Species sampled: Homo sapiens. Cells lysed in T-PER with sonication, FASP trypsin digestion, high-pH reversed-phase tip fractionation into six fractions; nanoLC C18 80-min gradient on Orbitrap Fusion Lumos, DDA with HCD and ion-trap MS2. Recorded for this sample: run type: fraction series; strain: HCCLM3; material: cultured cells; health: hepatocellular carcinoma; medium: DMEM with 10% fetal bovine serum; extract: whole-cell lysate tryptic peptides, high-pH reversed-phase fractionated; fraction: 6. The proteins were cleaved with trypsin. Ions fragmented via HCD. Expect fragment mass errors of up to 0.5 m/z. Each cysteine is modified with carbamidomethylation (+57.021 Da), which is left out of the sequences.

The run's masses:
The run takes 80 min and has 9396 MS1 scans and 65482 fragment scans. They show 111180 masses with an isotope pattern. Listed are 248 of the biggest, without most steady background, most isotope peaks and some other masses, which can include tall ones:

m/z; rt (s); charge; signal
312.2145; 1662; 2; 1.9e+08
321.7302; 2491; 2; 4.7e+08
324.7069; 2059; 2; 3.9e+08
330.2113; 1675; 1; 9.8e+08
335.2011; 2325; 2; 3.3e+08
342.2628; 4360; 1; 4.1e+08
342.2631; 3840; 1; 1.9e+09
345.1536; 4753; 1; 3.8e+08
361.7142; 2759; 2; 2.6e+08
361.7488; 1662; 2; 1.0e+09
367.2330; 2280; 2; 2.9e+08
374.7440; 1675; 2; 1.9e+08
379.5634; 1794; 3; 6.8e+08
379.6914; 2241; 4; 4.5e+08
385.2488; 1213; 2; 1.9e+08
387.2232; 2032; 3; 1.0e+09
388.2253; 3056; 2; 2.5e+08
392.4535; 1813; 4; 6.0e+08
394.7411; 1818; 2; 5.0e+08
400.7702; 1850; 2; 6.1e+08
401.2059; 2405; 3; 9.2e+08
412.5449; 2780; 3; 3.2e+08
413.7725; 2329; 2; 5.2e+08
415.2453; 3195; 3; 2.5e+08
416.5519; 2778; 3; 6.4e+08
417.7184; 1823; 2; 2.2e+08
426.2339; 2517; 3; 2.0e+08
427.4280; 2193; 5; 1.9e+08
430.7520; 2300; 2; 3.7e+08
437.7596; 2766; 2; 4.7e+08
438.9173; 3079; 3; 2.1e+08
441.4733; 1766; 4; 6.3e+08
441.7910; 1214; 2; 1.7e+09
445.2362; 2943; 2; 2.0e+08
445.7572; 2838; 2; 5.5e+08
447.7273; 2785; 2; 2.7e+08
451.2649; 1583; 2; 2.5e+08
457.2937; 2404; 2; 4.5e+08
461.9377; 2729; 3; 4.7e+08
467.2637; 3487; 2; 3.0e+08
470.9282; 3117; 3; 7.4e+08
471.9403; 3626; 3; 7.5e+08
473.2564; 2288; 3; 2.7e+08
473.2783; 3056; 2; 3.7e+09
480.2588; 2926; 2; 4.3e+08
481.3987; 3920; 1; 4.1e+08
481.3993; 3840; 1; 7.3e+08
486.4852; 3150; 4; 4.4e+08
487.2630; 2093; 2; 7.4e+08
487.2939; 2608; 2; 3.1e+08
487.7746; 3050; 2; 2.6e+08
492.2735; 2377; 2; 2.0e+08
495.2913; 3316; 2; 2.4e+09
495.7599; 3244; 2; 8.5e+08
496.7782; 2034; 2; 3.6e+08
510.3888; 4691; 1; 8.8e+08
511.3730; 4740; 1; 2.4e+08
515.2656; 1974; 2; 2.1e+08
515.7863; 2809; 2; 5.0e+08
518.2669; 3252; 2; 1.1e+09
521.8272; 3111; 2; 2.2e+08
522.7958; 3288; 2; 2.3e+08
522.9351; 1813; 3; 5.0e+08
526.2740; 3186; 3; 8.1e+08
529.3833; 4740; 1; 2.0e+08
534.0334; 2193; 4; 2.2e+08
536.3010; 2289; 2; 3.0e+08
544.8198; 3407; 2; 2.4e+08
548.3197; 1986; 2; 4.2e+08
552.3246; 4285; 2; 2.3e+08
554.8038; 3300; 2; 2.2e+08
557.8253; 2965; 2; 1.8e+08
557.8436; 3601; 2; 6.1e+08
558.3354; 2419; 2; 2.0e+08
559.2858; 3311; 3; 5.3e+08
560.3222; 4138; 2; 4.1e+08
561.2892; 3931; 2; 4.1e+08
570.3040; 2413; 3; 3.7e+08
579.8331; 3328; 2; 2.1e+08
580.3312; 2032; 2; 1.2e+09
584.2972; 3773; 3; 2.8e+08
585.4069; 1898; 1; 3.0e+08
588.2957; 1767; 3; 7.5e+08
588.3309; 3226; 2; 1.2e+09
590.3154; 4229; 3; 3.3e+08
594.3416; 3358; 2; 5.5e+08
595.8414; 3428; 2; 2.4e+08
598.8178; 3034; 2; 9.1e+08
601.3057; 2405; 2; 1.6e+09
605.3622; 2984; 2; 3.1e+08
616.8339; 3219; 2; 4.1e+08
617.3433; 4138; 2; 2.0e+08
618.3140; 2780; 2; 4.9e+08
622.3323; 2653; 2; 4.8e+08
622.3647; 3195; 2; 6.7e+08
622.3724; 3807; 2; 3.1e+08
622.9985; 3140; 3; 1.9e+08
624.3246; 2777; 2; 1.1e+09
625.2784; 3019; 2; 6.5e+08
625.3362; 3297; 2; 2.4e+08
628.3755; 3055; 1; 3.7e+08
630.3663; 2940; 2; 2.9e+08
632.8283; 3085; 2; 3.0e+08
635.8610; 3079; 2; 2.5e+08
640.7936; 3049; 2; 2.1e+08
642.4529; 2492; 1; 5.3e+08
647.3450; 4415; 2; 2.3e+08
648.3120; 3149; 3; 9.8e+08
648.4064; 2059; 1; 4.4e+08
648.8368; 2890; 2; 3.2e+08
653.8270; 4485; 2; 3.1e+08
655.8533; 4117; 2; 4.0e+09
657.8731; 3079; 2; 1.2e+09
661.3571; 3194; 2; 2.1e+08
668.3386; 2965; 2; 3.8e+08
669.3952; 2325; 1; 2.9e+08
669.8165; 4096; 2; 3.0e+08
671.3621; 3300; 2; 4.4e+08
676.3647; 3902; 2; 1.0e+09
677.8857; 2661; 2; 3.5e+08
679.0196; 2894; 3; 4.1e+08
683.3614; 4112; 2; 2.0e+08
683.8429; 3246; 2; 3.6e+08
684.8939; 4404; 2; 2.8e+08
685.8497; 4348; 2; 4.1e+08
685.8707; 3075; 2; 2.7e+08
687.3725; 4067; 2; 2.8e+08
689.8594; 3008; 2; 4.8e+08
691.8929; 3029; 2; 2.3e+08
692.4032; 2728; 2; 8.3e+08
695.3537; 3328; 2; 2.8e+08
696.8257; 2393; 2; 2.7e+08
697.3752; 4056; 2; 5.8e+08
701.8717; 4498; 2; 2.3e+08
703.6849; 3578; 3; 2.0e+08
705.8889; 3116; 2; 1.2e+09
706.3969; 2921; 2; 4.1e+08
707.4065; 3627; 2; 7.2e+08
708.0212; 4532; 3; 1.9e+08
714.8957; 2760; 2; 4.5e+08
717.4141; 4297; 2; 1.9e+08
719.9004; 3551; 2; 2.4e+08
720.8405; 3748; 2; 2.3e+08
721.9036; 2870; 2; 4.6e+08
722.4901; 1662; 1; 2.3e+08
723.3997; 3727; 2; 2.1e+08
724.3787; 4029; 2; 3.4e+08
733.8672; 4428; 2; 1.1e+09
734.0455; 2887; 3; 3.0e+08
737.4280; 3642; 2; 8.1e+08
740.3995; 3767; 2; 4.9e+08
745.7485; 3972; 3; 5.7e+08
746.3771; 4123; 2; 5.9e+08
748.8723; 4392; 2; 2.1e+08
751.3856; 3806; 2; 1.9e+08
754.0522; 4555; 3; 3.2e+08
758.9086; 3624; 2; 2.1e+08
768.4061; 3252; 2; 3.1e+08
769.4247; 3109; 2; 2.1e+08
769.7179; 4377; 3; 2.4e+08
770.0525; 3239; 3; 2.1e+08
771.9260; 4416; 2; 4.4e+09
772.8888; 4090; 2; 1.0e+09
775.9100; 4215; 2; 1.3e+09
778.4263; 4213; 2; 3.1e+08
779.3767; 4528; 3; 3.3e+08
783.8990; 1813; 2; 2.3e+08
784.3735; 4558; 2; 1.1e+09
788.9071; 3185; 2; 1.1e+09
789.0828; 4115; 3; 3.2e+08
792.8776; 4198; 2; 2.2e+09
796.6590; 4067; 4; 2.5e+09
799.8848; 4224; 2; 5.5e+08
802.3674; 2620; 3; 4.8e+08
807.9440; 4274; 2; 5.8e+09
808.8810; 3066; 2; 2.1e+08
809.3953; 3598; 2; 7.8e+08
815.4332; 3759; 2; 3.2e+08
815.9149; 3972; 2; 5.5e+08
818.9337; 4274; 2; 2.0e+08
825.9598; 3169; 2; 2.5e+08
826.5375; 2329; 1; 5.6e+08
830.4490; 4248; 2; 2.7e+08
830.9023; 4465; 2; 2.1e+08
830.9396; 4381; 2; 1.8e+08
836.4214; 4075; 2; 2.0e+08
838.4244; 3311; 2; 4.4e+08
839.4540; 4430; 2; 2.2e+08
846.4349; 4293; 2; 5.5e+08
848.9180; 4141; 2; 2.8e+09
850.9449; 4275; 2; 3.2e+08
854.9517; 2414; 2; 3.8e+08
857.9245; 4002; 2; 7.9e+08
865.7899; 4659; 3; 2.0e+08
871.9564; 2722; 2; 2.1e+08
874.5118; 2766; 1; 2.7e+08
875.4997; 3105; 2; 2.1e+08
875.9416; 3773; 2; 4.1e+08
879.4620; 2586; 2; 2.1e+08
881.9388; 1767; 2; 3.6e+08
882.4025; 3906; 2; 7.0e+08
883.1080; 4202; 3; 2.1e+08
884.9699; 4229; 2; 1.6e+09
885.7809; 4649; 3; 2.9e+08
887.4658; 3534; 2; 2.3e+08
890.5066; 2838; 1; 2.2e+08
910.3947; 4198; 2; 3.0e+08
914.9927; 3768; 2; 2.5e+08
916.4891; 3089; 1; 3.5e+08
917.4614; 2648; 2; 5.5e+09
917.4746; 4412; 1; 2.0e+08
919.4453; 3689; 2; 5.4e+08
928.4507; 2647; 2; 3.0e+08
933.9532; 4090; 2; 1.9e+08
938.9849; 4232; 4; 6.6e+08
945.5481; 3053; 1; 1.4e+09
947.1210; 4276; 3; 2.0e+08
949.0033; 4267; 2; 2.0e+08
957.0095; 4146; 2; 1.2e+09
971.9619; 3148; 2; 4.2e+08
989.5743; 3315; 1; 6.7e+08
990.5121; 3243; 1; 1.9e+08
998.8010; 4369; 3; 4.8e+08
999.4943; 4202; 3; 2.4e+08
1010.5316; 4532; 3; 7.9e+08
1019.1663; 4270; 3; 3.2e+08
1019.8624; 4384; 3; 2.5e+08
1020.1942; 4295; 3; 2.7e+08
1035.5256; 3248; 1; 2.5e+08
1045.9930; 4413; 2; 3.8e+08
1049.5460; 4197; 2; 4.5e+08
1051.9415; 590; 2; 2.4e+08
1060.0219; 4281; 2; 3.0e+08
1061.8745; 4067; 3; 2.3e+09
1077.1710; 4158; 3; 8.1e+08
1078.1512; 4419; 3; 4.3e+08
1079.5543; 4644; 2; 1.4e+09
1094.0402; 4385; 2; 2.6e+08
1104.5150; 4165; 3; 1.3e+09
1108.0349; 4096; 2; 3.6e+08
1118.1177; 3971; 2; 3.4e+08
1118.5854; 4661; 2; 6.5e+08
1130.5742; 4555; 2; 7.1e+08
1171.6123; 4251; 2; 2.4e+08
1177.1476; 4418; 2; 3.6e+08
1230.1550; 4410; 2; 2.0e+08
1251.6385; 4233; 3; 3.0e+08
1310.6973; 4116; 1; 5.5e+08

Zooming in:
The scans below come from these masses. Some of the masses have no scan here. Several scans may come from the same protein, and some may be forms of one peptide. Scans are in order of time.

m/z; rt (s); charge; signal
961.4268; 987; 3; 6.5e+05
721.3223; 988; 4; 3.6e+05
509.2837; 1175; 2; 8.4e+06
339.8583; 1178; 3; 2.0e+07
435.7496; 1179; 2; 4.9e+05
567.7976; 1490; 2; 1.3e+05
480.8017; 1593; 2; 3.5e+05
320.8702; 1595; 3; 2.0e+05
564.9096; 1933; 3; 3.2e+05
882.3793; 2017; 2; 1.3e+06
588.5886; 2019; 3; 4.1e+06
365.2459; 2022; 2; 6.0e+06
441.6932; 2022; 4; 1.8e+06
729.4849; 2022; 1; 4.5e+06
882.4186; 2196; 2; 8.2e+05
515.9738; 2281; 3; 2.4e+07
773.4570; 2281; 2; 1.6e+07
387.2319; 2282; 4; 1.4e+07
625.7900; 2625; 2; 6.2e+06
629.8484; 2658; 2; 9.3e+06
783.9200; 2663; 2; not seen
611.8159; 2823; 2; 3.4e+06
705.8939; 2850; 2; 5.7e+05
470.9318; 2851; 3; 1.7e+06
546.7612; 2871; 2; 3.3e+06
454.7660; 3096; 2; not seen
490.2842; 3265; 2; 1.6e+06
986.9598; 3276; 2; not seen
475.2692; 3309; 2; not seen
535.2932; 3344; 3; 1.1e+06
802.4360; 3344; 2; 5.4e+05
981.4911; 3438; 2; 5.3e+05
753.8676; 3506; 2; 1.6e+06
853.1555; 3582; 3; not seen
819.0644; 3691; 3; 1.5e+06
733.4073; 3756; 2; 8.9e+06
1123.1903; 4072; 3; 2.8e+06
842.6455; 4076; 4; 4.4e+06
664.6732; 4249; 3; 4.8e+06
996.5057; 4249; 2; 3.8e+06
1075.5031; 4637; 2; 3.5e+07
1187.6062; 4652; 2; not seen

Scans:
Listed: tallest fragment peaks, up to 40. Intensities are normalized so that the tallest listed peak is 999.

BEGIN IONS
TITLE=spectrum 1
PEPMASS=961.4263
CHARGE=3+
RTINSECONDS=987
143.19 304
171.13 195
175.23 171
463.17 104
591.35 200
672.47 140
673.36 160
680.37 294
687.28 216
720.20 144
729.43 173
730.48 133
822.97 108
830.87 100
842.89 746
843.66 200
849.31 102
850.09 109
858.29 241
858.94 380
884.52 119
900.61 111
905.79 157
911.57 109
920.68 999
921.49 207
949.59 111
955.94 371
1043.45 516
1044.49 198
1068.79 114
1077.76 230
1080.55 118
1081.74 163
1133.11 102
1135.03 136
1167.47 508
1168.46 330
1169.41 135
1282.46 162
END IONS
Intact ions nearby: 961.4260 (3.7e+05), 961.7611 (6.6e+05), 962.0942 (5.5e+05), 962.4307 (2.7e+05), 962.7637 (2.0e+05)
Putative peptide: AVADTRDQADGSRASVDSGSSEEQGGSSR
Conf.: 90%
Peak annotations:
- 143.19: a2
- 171.13: b2
- 175.23: y1 or y3²⁺
- 463.17: y5
- 591.35: y6
- 672.47: b13²⁺
- 720.20: y7
- 729.43: b7
- 842.89: y25³⁺
- 849.31: y8
- 858.29: b17²⁺
- 911.57: y19-H2O²⁺ or b9-NH3
- 920.68: y19²⁺
- 1043.45: b10
- 1044.49: b10 iso1
- 1077.76: y22²⁺
- 1080.55: y11
- 1135.03: y23²⁺
- 1167.47: y12
- 1168.46: y12 iso1
- 1282.46: y13

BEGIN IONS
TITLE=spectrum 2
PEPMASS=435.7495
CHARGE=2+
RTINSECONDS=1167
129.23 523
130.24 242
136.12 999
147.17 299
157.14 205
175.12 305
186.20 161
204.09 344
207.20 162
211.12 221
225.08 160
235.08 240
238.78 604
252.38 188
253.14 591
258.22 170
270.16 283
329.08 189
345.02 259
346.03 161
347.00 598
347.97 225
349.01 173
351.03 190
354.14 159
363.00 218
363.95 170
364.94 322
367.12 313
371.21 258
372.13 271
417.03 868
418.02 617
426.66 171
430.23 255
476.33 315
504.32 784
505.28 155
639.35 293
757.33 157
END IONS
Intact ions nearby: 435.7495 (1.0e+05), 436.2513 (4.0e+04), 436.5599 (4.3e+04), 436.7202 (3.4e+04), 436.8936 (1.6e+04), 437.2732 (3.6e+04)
Putative peptide: LRPHYGK
Conf.: 95%
Peak annotations:
- 136.12: immonium Y
- 147.17: y1
- 204.09: y2
- 270.16: b2
- 367.12: y3
- 426.66: precursor-H2O²⁺
- 504.32: y4 or b4
- 639.35: a5
- 757.33: y6

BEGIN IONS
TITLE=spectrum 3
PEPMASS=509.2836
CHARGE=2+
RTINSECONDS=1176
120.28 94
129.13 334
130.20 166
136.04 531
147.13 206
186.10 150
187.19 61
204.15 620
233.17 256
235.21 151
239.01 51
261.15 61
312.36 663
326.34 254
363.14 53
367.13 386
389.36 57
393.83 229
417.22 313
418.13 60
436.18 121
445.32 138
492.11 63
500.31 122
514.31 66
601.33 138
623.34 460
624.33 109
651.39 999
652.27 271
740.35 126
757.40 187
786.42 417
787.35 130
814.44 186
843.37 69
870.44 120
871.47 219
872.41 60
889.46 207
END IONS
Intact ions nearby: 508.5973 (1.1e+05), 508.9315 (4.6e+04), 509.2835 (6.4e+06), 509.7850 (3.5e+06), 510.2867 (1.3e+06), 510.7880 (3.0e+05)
Compared with scan 2, the neutral mass is about 147.07 Da heavier. Recurring here: scan 2's y1, y2, y3 and y6. Shifted by that mass: that scan's b2 to 417.22 (b3 here).
Putative peptide: FLRPHYGK
Conf.: 99%
Peak annotations:
- 129.13: y1-H2O
- 136.04: immonium Y
- 147.13: y1
- 186.10: y2-H2O
- 204.15: y2
- 233.17: a2
- 261.15: b2
- 326.34: b5²⁺
- 367.13: y3
- 389.36: a3
- 417.22: b3
- 418.13: b3 iso1
- 436.18: b7²⁺ or y7²⁺
- 500.31: precursor-H2O²⁺
- 514.31: b4
- 601.33: y5
- 651.39: b5
- 652.27: b5 iso1
- 740.35: y6-NH3
- 757.40: y6
- 814.44: b6
- 843.37: a7
- 870.44: y7
- 871.47: b7
- 872.41: b7 iso1

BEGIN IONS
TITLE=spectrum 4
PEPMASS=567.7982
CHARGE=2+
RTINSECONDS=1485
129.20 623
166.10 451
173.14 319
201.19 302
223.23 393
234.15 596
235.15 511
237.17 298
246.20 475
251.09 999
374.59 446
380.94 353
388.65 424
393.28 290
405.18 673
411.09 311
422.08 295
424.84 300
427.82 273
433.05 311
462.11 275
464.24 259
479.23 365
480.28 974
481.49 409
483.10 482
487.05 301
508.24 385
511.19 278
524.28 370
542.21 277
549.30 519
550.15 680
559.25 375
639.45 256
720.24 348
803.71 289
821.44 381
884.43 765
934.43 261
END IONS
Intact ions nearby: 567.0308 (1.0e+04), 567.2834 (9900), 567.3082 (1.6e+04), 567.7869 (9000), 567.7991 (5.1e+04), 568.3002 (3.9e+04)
Putative peptide: LHCIMPHVK
Conf.: 99%
Peak annotations:
- 223.23: a2
- 246.20: y2
- 251.09: b2
- 393.28: b3-H2O
- 411.09: b3
- 480.28: y4
- 511.19: y8²⁺
- 524.28: b4
- 884.43: y7

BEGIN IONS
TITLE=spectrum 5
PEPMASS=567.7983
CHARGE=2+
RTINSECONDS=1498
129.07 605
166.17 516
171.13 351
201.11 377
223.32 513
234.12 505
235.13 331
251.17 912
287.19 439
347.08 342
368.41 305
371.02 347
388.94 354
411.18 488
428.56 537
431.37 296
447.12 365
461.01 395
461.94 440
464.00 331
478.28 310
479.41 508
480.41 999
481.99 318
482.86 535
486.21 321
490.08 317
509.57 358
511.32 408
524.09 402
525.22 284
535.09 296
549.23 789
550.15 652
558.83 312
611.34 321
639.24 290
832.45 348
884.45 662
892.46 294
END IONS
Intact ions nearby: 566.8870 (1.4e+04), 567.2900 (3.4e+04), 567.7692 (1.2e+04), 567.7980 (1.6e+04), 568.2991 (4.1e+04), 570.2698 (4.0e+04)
Same precursor as scan 4 and at about the same time. Recurring here: that scan's b2, b3, y4, y7 and y8²⁺.
Putative peptide: LHCIMPHVK
Conf.: 99%
Peak annotations:
- 129.07: y1-H2O
- 251.17: b2
- 411.18: b3
- 480.41: y4
- 511.32: y8²⁺
- 558.83: precursor-H2O²⁺
- 611.34: y5
- 884.45: y7

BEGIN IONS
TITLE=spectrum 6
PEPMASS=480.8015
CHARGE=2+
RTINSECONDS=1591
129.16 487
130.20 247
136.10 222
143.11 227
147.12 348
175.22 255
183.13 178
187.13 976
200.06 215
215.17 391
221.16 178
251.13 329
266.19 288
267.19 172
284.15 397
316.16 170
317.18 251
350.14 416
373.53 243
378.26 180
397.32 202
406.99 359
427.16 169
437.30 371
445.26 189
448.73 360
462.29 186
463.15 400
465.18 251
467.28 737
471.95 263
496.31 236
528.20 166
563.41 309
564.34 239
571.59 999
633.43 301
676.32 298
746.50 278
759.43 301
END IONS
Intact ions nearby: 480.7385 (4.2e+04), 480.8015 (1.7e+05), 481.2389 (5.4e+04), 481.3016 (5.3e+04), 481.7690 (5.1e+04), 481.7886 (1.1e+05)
Putative peptide: TLLHVLHK
Conf.: 99%
Peak annotations:
- 129.16: y1-H2O
- 147.12: y1
- 187.13: a2
- 215.17: b2
- 266.19: y2-H2O
- 284.15: y2
- 317.18: y5²⁺
- 397.32: y3
- 465.18: b4
- 471.95: precursor-H2O²⁺
- 496.31: y4
- 633.43: y5
- 746.50: y6

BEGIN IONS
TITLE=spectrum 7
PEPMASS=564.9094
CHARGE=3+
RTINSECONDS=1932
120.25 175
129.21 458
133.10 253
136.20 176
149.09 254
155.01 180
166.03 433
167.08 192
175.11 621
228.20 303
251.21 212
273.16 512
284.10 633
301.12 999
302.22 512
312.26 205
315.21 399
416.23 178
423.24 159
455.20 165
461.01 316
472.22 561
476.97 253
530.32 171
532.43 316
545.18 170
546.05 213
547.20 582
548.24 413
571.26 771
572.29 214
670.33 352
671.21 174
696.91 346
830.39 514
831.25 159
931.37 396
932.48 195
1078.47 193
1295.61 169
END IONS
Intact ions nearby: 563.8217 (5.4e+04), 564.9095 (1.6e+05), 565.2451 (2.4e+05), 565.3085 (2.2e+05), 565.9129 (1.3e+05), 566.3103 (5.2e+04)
Putative peptide: YHPGCFTCVVCHR
Conf.: 99%
Peak annotations:
- 120.25: immonium F
- 175.11: y1
- 228.20: b4²⁺
- 273.16: a2
- 301.12: b2
- 312.26: y2
- 423.24: b7-H2O²⁺
- 455.20: b4
- 472.22: y3
- 571.26: y4
- 572.29: y4 iso1
- 670.33: y5
- 671.21: y5 iso1
- 696.91: y11²⁺
- 830.39: y6
- 831.25: y6 iso1
- 931.37: y7
- 932.48: y7 iso1
- 1078.47: y8
- 1295.61: y10

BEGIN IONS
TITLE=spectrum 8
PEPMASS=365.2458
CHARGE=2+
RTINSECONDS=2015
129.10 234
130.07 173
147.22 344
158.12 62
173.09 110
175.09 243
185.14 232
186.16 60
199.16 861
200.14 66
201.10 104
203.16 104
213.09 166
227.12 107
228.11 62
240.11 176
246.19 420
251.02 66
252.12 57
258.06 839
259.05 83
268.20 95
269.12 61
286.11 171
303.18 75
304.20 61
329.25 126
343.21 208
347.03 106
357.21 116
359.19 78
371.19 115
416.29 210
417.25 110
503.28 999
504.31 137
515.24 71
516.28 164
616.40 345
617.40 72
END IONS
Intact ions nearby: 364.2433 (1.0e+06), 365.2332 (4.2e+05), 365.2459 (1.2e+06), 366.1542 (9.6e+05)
Putative peptide: IISGLVK
Conf.: 99%
Peak annotations:
- 129.10: y1-H2O
- 147.22: y1
- 199.16: a2
- 227.12: b2
- 246.19: y2
- 286.11: a3
- 343.21: a4
- 359.19: y3
- 371.19: b4
- 416.29: y4
- 503.28: y5
- 504.31: y5 iso1
- 616.40: y6
- 617.40: y6 iso1

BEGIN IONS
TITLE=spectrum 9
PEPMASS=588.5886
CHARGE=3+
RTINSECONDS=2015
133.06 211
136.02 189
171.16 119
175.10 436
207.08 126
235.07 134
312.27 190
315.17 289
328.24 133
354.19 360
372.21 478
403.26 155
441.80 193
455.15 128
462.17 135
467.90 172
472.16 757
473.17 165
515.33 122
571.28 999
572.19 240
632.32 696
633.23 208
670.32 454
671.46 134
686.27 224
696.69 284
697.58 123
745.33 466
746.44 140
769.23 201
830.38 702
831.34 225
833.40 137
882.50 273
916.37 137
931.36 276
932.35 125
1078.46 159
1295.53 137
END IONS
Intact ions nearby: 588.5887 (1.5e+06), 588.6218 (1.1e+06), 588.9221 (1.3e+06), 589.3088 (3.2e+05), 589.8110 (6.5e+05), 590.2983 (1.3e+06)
Compared with scan 7, this peptide measures about 71.04 Da heavier. The peaks in common include scan 7's y3, y4, y5, y6, y7, y8, y10 and y11²⁺. Shifted by that mass: that scan's b2 to 372.21 (b3 here).
Putative peptide: AYHPGCFTCVVCHR
Conf.: 99%
Peak annotations:
- 136.02: immonium Y
- 175.10: y1
- 207.08: a2
- 235.07: b2
- 312.27: y2
- 354.19: b3-H2O
- 372.21: b3
- 455.15: y3-NH3
- 467.90: b8²⁺
- 472.16: y3
- 473.17: y3 iso1
- 571.28: y4
- 572.19: y4 iso1
- 670.32: y5
- 671.46: y5 iso1
- 686.27: b6
- 696.69: y11²⁺
- 830.38: y6
- 831.34: y6 iso1
- 833.40: b7
- 916.37: b8-H2O
- 931.36: y7
- 932.35: y7 iso1
- 1078.46: y8
- 1295.53: y10

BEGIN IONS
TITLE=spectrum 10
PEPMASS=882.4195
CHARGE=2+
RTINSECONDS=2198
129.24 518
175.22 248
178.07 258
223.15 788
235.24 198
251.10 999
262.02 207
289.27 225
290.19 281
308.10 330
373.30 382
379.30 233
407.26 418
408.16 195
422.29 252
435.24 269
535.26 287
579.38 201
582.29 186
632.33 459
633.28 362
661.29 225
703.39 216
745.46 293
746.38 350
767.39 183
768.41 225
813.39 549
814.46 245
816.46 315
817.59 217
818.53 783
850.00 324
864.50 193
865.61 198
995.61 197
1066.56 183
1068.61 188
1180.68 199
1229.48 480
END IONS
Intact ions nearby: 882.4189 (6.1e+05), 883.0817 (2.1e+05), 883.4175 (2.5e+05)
Putative peptide: HLGVKPFQCQFCDK
Conf.: 99%
Peak annotations:
- 223.15: a2
- 251.10: b2
- 262.02: y2
- 290.19: b3-H2O
- 308.10: b3
- 379.30: a4
- 407.26: b4
- 422.29: y3
- 535.26: b5
- 632.33: b6
- 1229.48: y9

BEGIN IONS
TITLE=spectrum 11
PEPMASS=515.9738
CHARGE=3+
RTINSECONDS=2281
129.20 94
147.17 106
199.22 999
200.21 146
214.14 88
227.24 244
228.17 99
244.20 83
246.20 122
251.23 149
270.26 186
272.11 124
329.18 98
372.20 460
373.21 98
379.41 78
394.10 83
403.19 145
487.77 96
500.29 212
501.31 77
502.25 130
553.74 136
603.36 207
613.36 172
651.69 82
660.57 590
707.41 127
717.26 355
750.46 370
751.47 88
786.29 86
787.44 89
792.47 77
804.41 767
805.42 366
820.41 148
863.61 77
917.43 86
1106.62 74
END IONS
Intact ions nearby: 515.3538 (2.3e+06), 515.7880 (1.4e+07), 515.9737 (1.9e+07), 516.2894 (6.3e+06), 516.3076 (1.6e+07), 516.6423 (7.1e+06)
Putative peptide: ILGGVDQIHIKPGAK
Conf.: 99%
Peak annotations:
- 147.17: y1
- 199.22: a2
- 227.24: b2
- 372.20: y4
- 373.21: y4 iso1
- 500.29: y5
- 501.31: y5 iso1
- 553.74: y10²⁺
- 603.36: y11²⁺
- 613.36: y6
- 660.57: y13²⁺
- 717.26: y14²⁺
- 750.46: y7
- 751.47: y7 iso1
- 863.61: y8
- 1106.62: y10

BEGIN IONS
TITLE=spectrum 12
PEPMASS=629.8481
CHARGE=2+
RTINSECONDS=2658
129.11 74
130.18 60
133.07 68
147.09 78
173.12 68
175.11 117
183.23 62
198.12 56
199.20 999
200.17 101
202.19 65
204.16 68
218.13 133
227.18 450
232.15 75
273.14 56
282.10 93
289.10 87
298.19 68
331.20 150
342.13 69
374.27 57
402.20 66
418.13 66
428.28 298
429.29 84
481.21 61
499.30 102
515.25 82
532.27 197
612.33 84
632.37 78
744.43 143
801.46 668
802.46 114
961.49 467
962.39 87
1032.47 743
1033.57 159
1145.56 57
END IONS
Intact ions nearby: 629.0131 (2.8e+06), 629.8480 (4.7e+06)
Putative peptide: LLACGIVNSGVR
Conf.: 99%
Peak annotations:
- 175.11: y1
- 199.20: a2
- 227.18: b2
- 298.19: b3
- 331.20: y3
- 418.13: y4
- 481.21: y9²⁺
- 515.25: b5
- 532.27: y5
- 744.43: y7
- 801.46: y8
- 802.46: y8 iso1
- 961.49: y9
- 962.39: y9 iso1
- 1032.47: y10
- 1033.57: y10 iso1
- 1145.56: y11

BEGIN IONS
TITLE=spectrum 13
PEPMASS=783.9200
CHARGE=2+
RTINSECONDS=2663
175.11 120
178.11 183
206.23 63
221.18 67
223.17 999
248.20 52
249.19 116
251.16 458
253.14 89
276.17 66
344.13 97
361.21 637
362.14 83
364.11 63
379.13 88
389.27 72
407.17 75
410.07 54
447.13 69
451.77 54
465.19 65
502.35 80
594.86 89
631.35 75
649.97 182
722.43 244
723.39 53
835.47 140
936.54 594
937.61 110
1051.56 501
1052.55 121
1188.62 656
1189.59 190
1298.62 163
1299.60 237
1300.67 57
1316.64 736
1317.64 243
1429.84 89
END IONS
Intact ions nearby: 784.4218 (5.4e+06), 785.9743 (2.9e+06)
Putative peptide: HIQHDTIGYLLTR
Conf.: 99%
Peak annotations:
- 175.11: y1
- 223.17: a2
- 251.16: b2
- 276.17: y2
- 361.21: b3-H2O
- 379.13: b3
- 389.27: y3
- 451.77: b8²⁺
- 502.35: y4
- 594.86: y10²⁺
- 631.35: b5
- 649.97: y11-H2O²⁺
- 722.43: y6
- 723.39: y6 iso1
- 835.47: y7
- 936.54: y8
- 937.61: y8 iso1
- 1051.56: y9
- 1052.55: y9 iso1
- 1188.62: y10
- 1189.59: y10 iso1
- 1298.62: y11-H2O
- 1299.60: y11-NH3
- 1300.67: y11-NH3 iso1
- 1316.64: y11
- 1317.64: y11 iso1
- 1429.84: y12

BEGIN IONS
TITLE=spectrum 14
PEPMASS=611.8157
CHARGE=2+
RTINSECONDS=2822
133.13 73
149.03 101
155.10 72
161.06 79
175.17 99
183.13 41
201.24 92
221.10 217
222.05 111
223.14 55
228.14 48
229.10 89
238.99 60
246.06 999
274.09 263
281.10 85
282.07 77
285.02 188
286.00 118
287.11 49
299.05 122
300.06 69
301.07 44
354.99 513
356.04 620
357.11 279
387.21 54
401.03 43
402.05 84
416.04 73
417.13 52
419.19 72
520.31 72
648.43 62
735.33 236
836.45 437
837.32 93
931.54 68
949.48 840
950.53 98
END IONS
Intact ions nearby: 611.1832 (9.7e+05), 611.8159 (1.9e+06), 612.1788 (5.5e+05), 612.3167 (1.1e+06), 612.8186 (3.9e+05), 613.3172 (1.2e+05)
Putative peptide: CILTSQTLMR
Conf.: 99%
Peak annotations:
- 133.13: a1
- 175.17: y1
- 246.06: a2
- 274.09: b2
- 387.21: b3
- 419.19: y3
- 520.31: y4
- 648.43: y5
- 735.33: y6
- 836.45: y7
- 837.32: y7 iso1
- 931.54: y8-H2O
- 949.48: y8
- 950.53: y8 iso1

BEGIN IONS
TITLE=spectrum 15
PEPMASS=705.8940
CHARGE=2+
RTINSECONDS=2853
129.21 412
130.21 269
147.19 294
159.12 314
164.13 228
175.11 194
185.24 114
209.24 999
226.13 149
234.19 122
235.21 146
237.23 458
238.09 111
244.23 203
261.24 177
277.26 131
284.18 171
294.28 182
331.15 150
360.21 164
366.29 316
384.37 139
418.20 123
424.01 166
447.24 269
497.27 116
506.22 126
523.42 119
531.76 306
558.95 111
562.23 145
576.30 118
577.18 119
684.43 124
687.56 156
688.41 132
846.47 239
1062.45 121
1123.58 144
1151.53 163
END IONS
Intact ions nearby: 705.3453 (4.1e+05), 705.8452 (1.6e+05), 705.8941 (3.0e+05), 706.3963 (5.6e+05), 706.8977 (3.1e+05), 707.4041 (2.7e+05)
Putative peptide: HRPDLINFSALK
Conf.: 99%
Peak annotations:
- 129.21: y1-H2O
- 147.19: y1
- 277.26: b2-NH3
- 294.28: b2
- 331.15: y3
- 418.20: y4
- 424.01: b7²⁺
- 497.27: b8²⁺
- 506.22: b4
- 576.30: b10²⁺
- 846.47: b7
- 1062.45: b9-H2O
- 1123.58: a10
- 1151.53: b10

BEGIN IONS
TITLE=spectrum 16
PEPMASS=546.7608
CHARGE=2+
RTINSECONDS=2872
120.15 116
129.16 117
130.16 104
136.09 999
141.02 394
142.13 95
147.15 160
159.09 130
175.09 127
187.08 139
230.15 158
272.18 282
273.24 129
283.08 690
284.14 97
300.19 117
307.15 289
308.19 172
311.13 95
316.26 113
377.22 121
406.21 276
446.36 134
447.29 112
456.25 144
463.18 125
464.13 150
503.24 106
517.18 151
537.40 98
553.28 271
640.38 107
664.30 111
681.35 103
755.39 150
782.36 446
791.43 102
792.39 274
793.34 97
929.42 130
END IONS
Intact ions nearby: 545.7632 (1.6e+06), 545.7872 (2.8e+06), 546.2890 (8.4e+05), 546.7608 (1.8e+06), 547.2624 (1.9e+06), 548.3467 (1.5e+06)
Putative peptide: YFTQFCVK
Conf.: 99%
Peak annotations:
- 120.15: immonium F
- 129.16: y1-H2O
- 147.15: y1
- 283.08: a2
- 311.13: b2
- 406.21: y3
- 553.28: y4
- 664.30: y5-NH3
- 681.35: y5
- 782.36: y6
- 929.42: y7

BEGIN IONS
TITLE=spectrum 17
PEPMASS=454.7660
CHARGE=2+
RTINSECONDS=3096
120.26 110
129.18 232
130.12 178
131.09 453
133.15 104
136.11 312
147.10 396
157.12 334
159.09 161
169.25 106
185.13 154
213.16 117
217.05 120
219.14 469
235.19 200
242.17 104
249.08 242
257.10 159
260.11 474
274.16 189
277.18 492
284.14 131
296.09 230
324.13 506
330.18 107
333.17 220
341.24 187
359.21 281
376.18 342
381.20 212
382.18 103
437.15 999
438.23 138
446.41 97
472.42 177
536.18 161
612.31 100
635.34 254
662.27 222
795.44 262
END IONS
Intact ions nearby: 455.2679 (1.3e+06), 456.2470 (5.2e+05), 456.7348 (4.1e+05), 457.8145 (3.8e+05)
Putative peptide: LCYLVLK
Conf.: 99%
Peak annotations:
- 136.11: immonium Y
- 147.10: y1
- 242.17: y2-H2O
- 260.11: y2
- 274.16: b2
- 341.24: y3-H2O
- 359.21: y3
- 437.15: b3
- 438.23: b3 iso1
- 472.42: y4
- 635.34: y5
- 795.44: y6

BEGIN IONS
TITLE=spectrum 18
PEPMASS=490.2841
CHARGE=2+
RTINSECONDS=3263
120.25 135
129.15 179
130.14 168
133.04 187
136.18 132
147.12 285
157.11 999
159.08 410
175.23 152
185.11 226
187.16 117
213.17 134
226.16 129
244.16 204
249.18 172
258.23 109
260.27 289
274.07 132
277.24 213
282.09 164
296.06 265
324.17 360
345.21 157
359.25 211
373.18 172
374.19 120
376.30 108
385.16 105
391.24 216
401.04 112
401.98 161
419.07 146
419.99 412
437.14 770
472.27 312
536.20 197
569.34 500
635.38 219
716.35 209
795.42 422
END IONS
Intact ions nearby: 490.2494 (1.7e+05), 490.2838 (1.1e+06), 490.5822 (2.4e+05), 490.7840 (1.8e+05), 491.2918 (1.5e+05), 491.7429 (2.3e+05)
Against scan 17, the neutral mass is about 71.04 Da heavier. Recurring here: that scan's y1, y2, y3, y4, y5 and y6. Shifted by that mass: scan 17's b2 to 345.21 (b3 here).
Putative peptide: ALCYLVLK
Conf.: 99%
Peak annotations:
- 129.15: y1-H2O
- 136.18: immonium Y
- 147.12: y1
- 157.11: a2
- 185.11: b2
- 260.27: y2
- 345.21: b3
- 359.25: y3
- 472.27: y4
- 635.38: y5
- 795.42: y6

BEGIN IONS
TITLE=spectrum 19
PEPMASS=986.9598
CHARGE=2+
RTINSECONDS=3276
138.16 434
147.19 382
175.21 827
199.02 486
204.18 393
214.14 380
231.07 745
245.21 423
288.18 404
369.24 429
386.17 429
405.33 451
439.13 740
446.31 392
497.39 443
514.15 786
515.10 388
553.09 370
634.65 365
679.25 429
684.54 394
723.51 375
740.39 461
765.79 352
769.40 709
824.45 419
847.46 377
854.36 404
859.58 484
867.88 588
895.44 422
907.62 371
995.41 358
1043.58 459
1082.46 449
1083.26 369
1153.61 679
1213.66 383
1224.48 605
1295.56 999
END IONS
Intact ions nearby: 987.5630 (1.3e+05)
Putative peptide: ESLGQYAAASQSCNFALR
Conf.: 99%
Peak annotations:
- 175.21: y1
- 199.02: b2-H2O
- 288.18: y2
- 369.24: b4-H2O
- 995.41: y8
- 1082.46: y9
- 1083.26: y9 iso1
- 1153.61: y10
- 1224.48: y11
- 1295.56: y12

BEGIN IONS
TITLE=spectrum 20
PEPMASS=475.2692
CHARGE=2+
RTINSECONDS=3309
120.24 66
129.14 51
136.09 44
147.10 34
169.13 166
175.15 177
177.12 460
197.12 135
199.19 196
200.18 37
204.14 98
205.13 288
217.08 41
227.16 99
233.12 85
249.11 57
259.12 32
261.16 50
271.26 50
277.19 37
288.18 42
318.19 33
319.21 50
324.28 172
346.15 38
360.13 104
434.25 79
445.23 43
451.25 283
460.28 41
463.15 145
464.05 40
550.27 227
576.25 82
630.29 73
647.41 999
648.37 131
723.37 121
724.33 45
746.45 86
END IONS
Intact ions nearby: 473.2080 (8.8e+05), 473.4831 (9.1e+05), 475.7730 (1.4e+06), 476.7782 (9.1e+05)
Putative peptide: LLFLGSDGK
Conf.: 99%
Peak annotations:
- 129.14: y1-H2O
- 147.10: y1
- 199.19: a2
- 204.14: y2
- 227.16: b2
- 319.21: y3
- 346.15: a3
- 445.23: y5-H2O
- 463.15: y5
- 464.05: y5 iso1
- 576.25: y6
- 723.37: y7
- 724.33: y7 iso1
- 746.45: b7

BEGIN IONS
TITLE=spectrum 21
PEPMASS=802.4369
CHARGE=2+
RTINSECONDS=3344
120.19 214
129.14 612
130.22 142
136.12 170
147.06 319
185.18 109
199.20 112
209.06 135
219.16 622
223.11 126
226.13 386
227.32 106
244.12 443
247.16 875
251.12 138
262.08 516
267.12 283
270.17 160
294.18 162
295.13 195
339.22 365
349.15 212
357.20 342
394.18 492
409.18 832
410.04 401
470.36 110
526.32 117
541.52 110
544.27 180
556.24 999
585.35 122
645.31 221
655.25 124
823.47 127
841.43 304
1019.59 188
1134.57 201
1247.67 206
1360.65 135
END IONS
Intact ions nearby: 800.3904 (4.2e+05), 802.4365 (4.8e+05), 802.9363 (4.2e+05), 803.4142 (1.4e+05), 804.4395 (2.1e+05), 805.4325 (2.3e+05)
Putative peptide: DKLLDSSTVTHLFK
Conf.: 99%
Peak annotations:
- 120.19: immonium F
- 129.14: y1-H2O
- 147.06: y1
- 226.13: b2-H2O
- 244.12: b2
- 294.18: y2
- 339.22: b3-H2O
- 357.20: b3
- 470.36: b4
- 526.32: y4-H2O
- 544.27: y4
- 585.35: b5
- 645.31: y5
- 655.25: b6-NH3
- 1019.59: y9
- 1134.57: y10
- 1247.67: y11
- 1360.65: y12

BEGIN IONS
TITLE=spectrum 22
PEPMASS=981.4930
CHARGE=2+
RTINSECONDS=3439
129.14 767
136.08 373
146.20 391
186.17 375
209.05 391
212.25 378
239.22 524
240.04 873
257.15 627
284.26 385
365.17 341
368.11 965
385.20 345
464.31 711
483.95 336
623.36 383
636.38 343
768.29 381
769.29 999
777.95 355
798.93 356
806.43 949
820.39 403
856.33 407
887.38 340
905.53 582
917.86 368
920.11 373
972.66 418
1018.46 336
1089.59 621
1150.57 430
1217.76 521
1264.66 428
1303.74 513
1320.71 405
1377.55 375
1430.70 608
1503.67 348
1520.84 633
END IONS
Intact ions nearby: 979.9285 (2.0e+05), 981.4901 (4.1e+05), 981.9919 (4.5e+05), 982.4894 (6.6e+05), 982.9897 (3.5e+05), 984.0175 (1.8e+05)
Putative peptide: QQQFNVQALVAVGDHASK + a sodium ion in place of a proton (+21.982 Da) (site open)
Conf.: 90%
Peak annotations:
- 129.14: y1-H2O
- 239.22: b2-H2O
- 257.15: b2
- 385.20: b3
- 636.38: y6
- 806.43: y8
- 905.53: y9
- 917.86: y17²⁺
- 972.66: precursor-H2O²⁺
- 1018.46: y10
- 1089.59: y11
- 1217.76: y12
- 1430.70: y14
- 1520.84: b14

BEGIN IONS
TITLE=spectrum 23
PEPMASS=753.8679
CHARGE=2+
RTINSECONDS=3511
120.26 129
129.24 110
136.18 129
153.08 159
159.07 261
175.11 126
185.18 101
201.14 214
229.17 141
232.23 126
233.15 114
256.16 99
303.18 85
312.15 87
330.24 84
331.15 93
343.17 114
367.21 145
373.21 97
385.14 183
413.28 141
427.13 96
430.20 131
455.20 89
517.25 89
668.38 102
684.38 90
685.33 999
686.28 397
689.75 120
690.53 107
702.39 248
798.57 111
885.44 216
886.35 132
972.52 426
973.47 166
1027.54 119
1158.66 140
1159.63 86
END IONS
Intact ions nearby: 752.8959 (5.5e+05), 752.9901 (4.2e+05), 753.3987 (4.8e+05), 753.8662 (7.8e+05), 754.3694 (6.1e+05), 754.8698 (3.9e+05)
Putative peptide: GGSFWSSIPASPASR
Conf.: 99%
Peak annotations:
- 159.07: immonium W
- 175.11: y1
- 331.15: b4-H2O
- 343.17: y7²⁺
- 413.28: y4-NH3
- 430.20: y4
- 517.25: y5 or b5-H2O
- 685.33: y7
- 686.28: y7 iso1
- 798.57: y8
- 885.44: y9
- 886.35: y9 iso1
- 972.52: y10
- 973.47: y10 iso1
- 1158.66: y11
- 1159.63: y11 iso1

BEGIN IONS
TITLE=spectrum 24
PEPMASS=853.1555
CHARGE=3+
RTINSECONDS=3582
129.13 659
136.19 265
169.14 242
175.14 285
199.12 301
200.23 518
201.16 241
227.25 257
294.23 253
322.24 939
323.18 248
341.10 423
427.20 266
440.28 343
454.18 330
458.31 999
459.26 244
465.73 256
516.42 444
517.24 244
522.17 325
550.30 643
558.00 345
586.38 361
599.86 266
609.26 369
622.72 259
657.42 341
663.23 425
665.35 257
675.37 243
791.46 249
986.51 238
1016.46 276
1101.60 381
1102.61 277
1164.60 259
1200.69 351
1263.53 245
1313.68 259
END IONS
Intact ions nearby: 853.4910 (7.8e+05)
Putative peptide: IAHLDLKPENILVDESLAKPTIK
Conf.: 99%
Peak annotations:
- 129.13: y1-H2O
- 294.23: a3
- 322.24: b3
- 440.28: y4-H2O
- 458.31: y4
- 459.26: y4 iso1
- 550.30: b5
- 586.38: y5
- 622.72: b11²⁺
- 657.42: y6
- 791.46: b7
- 986.51: y9 or b18²⁺
- 1101.60: y10
- 1102.61: y10 iso1
- 1200.69: y11
- 1313.68: y12

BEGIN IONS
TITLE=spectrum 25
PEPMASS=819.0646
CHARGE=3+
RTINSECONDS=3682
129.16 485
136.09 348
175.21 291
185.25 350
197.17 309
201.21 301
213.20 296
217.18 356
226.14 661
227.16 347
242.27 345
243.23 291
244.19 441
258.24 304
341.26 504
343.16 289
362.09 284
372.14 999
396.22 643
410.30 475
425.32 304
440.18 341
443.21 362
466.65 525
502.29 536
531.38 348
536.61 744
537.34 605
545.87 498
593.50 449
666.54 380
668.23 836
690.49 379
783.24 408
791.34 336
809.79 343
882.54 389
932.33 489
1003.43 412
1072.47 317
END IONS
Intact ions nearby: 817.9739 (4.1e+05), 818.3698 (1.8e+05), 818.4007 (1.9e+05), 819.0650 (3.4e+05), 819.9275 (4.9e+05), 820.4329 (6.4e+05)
Putative peptide: (-17.03)-QLHCCHLASLQELVDPQAPQK
Conf.: 98%
Peak annotations:
- 197.17: a2
- 213.20: y4-H2O²⁺
- 362.09: b3
- 372.14: y3
- 410.30: b6²⁺
- 443.21: y4
- 466.65: b7²⁺
- 502.29: b8²⁺
- 545.87: b9²⁺
- 666.54: b11²⁺
- 668.23: y6
- 783.24: y7
- 882.54: y8
- 932.33: b7
- 1003.43: b8

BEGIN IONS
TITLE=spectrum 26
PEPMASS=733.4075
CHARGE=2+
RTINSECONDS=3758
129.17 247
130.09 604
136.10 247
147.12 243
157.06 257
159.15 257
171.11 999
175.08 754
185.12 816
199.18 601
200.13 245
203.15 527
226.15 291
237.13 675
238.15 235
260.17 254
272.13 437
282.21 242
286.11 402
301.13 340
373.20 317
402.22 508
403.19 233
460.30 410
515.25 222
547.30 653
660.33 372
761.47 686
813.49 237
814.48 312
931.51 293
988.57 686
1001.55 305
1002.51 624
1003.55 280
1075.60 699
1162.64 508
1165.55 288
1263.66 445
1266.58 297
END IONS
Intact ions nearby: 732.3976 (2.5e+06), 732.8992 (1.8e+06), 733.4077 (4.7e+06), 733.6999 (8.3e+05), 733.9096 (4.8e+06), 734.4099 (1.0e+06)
Putative peptide: TTTSSGGLTISSLLK
Conf.: 99%
Peak annotations:
- 129.17: y1-H2O
- 130.09: y1-NH3
- 147.12: y1
- 175.08: a2
- 185.12: b2-H2O
- 203.15: b2
- 260.17: y2
- 286.11: b3-H2O
- 373.20: y3
- 460.30: y4
- 547.30: y5
- 660.33: y6
- 761.47: y7
- 931.51: y9
- 988.57: y10
- 1075.60: y11
- 1162.64: y12
- 1263.66: y13

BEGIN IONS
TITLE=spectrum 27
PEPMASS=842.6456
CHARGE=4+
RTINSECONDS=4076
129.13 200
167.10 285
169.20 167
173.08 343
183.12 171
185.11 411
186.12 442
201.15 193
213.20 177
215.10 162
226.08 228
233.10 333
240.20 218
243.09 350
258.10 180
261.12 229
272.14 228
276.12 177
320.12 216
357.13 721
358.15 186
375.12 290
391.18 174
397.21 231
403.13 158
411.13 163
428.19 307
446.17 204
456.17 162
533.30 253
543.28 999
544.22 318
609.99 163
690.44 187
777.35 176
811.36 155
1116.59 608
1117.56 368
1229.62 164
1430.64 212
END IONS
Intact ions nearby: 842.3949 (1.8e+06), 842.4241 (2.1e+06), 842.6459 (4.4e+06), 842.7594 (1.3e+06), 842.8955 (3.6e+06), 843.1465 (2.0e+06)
Putative peptide: EMNVFDGVMVCTGHHTNAHLPLESFPGIEK via the M+1 peak
Conf.: 90%
Peak annotations:
- 129.13: y1-H2O
- 233.10: a2
- 243.09: b2-H2O
- 258.10: y2-H2O
- 261.12: b2
- 272.14: y5²⁺
- 276.12: y2
- 357.13: b3-H2O
- 358.15: b3-H2O iso1
- 375.12: b3
- 397.21: b7²⁺
- 428.19: y4-H2O
- 446.17: y4 or a4
- 456.17: b4-H2O
- 543.28: y5
- 544.22: y5 iso1
- 690.44: y6
- 777.35: y7
- 1116.59: y10
- 1117.56: y10 iso1
- 1229.62: y11

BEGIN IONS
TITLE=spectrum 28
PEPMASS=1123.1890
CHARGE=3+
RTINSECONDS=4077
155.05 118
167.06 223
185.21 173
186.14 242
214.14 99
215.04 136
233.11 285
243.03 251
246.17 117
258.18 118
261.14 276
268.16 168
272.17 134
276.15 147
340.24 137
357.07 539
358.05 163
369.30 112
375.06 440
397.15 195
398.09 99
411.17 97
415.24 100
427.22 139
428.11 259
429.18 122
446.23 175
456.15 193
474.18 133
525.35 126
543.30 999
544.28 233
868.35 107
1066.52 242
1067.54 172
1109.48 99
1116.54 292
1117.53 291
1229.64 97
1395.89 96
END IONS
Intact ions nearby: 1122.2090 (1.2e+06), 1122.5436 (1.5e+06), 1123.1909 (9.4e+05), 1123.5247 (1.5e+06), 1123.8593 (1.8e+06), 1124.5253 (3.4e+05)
Putative peptide: EMNVFDGVMVCTGHHTN(+0.98)AHLPLESFPGIEK
Conf.: 45%
Also possible: EMNVFDGVMVCTGHHTNAHLPLESFPGIEK via the M+1 peak [40%]
Peak annotations (best match):
- 233.11: a2
- 243.03: b2-H2O
- 258.18: y2-H2O
- 261.14: b2
- 272.17: y5²⁺
- 276.15: y2
- 357.07: b3-H2O
- 375.06: b3
- 397.15: b7²⁺
- 446.23: y4
- 456.15: b4-H2O
- 474.18: b4
- 525.35: y5-H2O
- 543.30: y5
- 544.28: y5 iso1
- 1116.54: y10
- 1229.64: y11

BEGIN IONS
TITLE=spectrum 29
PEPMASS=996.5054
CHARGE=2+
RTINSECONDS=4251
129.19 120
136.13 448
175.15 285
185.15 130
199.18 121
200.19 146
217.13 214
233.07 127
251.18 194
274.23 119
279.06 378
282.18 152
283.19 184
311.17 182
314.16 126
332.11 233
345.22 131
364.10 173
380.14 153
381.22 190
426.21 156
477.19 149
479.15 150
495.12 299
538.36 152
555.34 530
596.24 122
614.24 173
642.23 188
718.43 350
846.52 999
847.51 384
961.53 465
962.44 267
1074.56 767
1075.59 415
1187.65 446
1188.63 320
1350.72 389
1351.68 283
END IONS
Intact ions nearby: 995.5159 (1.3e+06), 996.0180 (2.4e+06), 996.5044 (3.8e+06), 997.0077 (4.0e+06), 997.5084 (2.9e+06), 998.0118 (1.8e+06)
Putative peptide: YDTDFYILDKYPLAVR
Conf.: 99%
Peak annotations:
- 175.15: y1
- 251.18: a2
- 274.23: y2
- 279.06: b2
- 345.22: y3
- 380.14: b3
- 477.19: b4-H2O
- 495.12: b4
- 538.36: y5-NH3
- 555.34: y5
- 614.24: a5
- 642.23: b5
- 718.43: y6
- 846.52: y7
- 847.51: y7 iso1
- 961.53: y8
- 962.44: y8 iso1
- 1074.56: y9
- 1075.59: y9 iso1
- 1187.65: y10
- 1188.63: y10 iso1
- 1350.72: y11
- 1351.68: y11 iso1

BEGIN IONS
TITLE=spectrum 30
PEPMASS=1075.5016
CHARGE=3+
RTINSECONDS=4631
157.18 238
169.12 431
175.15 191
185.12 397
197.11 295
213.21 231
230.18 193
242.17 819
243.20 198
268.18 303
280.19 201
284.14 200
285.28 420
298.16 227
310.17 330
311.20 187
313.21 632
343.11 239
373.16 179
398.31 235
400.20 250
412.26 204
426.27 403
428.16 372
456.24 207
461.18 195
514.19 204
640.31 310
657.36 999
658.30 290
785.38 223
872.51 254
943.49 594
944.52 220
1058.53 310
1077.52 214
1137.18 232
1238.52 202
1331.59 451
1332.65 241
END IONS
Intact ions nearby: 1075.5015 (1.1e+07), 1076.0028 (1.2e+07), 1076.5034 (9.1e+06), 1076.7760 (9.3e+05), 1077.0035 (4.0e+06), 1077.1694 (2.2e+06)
Putative peptide: MQYLHCCLQIAPNQEGMVQAGGQGHGLAR
Conf.: 45%
Peak annotations:
- 157.18: y1-H2O
- 175.15: y1
- 242.17: b2-H2O
- 398.31: y4-H2O or y8²⁺

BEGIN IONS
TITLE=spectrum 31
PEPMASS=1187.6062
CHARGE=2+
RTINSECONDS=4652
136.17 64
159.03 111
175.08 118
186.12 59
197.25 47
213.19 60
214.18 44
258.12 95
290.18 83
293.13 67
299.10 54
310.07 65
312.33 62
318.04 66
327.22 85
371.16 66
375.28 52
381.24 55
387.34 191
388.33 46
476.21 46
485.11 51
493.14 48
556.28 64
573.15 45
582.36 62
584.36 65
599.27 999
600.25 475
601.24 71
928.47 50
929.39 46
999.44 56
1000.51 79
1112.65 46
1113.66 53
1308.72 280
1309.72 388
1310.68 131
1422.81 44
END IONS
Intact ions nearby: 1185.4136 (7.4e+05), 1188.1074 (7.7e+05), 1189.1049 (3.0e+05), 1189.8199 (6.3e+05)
Putative peptide: MWGTYEGQLPVLAITDPDVIR
Conf.: 99%
Peak annotations:
- 159.03: immonium W
- 175.08: y1
- 290.18: a2
- 318.04: b2
- 375.28: b3
- 387.34: y3
- 388.33: y3 iso1
- 476.21: b4
- 582.36: y5-NH3
- 599.27: y5
- 600.25: y5 iso1
- 928.47: y8
- 999.44: y9
- 1000.51: y18²⁺
- 1112.65: y10
- 1308.72: y12

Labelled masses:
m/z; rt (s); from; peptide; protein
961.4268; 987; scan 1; AVADTRDQADGSRASVDSGSSEEQGGSSR; PIGR
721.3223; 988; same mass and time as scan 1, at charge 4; AVADTRDQADGSRASVDSGSSEEQGGSSR; PIGR
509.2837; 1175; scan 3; FLRPHYGK; PSMD2
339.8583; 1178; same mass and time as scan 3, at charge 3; FLRPHYGK; PSMD2
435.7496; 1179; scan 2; LRPHYGK; PSMD2
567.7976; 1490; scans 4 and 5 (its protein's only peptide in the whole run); LHCIMPHVK; DDX28 (rests on one peptide)
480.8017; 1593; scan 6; TLLHVLHK; TBXAS1
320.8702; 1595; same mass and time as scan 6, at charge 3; TLLHVLHK; TBXAS1
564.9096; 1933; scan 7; YHPGCFTCVVCHR; TRIP6
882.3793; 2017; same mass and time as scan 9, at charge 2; AYHPGCFTCVVCHR; TRIP6
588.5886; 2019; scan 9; AYHPGCFTCVVCHR; TRIP6
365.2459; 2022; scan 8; IISGLVK; FMO5
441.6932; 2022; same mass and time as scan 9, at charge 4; AYHPGCFTCVVCHR; TRIP6
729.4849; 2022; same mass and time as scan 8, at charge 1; IISGLVK; FMO5
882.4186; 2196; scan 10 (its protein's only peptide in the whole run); HLGVKPFQCQFCDK; ZBTB11 (rests on one peptide)
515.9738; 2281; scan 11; ILGGVDQIHIKPGAK; FBL
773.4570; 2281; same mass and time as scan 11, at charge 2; ILGGVDQIHIKPGAK; FBL
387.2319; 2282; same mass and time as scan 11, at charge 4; ILGGVDQIHIKPGAK; FBL
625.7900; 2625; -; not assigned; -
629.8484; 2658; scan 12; LLACGIVNSGVR; PSMD2
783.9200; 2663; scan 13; HIQHDTIGYLLTR; NAA25
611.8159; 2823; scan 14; CILTSQTLMR; DIP2B
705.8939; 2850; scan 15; HRPDLINFSALK; MICALL2
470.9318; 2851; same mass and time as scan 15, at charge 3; HRPDLINFSALK; MICALL2
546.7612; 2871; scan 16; YFTQFCVK; VPS53
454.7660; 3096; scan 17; LCYLVLK; TOMM34
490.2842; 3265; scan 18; ALCYLVLK; TOMM34
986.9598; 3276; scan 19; ESLGQYAAASQSCNFALR; NAA25
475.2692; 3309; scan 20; LLFLGSDGK; SMG1
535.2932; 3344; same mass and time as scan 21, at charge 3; DKLLDSSTVTHLFK; PSMA6
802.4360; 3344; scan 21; DKLLDSSTVTHLFK; PSMA6
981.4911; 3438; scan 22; QQQFNVQALVAVGDHASK, carrying a sodium ion in place of a proton (+21.982 Da) at an undetermined site; DARS1
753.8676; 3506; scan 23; GGSFWSSIPASPASR; TRIO
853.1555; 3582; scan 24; IAHLDLKPENILVDESLAKPTIK; TRIO
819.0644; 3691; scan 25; (-17.03)-QLHCCHLASLQELVDPQAPQK; WDR4
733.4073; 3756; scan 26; TTTSSGGLTISSLLK; VPS53
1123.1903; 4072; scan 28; EMNVFDGVMVCTGHHTN(+0.98)AHLPLESFPGIEK (uncertain); FMO5
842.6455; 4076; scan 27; EMNVFDGVMVCTGHHTNAHLPLESFPGIEK via the M+1 peak; FMO5
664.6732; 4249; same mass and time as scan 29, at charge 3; YDTDFYILDKYPLAVR; DARS1
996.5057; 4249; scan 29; YDTDFYILDKYPLAVR; DARS1
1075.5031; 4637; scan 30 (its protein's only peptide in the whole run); MQYLHCCLQIAPNQEGMVQAGGQGHGLAR (only a guess); LINC00304, if the peptide is right (rests on one peptide)
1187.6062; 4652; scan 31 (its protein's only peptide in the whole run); MWGTYEGQLPVLAITDPDVIR; CYP3A5 (rests on one peptide)

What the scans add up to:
- Scans 2, 3 and 12: 3 peptides of 26S proteasome non-ATPase regulatory subunit 2 (PSMD2, Q13200). These scans cover residues 98-105 and 445-456 of its 908 residues.
- Scans 7 and 9: 2 peptides of Thyroid receptor-interacting protein 6 (TRIP6, Q15654). These scans cover residues 357-370 of its 476 residues.
- Scans 8, 27 and 28: 2 peptides of Flavin-containing monooxygenase 5 (FMO5, P49326). These scans cover residues 137-166 and 293-299 of its 533 residues.
- Scans 13 and 19: 2 peptides of N-alpha-acetyltransferase 25, NatB auxiliary subunit (NAA25, Q14CX7). These scans cover residues 536-548 and 551-568 of its 972 residues.
- Scans 16 and 26: 2 peptides of Vacuolar protein sorting-associated protein 53 homolog (VPS53, Q5VIR6). These scans cover residues 520-534 and 662-669 of its 832 residues.
- Scans 17 and 18: 2 peptides of Mitochondrial import receptor subunit TOM34 (TOMM34, Q15785). These scans cover residues 234-241 of its 309 residues.
- Scans 22 and 29: 2 peptides of Aspartate--tRNA ligase, cytoplasmic (DARS1, P14868). These scans cover residues 82-99 and 384-399 of its 501 residues.
- Scans 23 and 24: 2 peptides of Triple functional domain protein (TRIO, O75962). These scans cover residues 2482-2496 and 2911-2933 of its 3097 residues.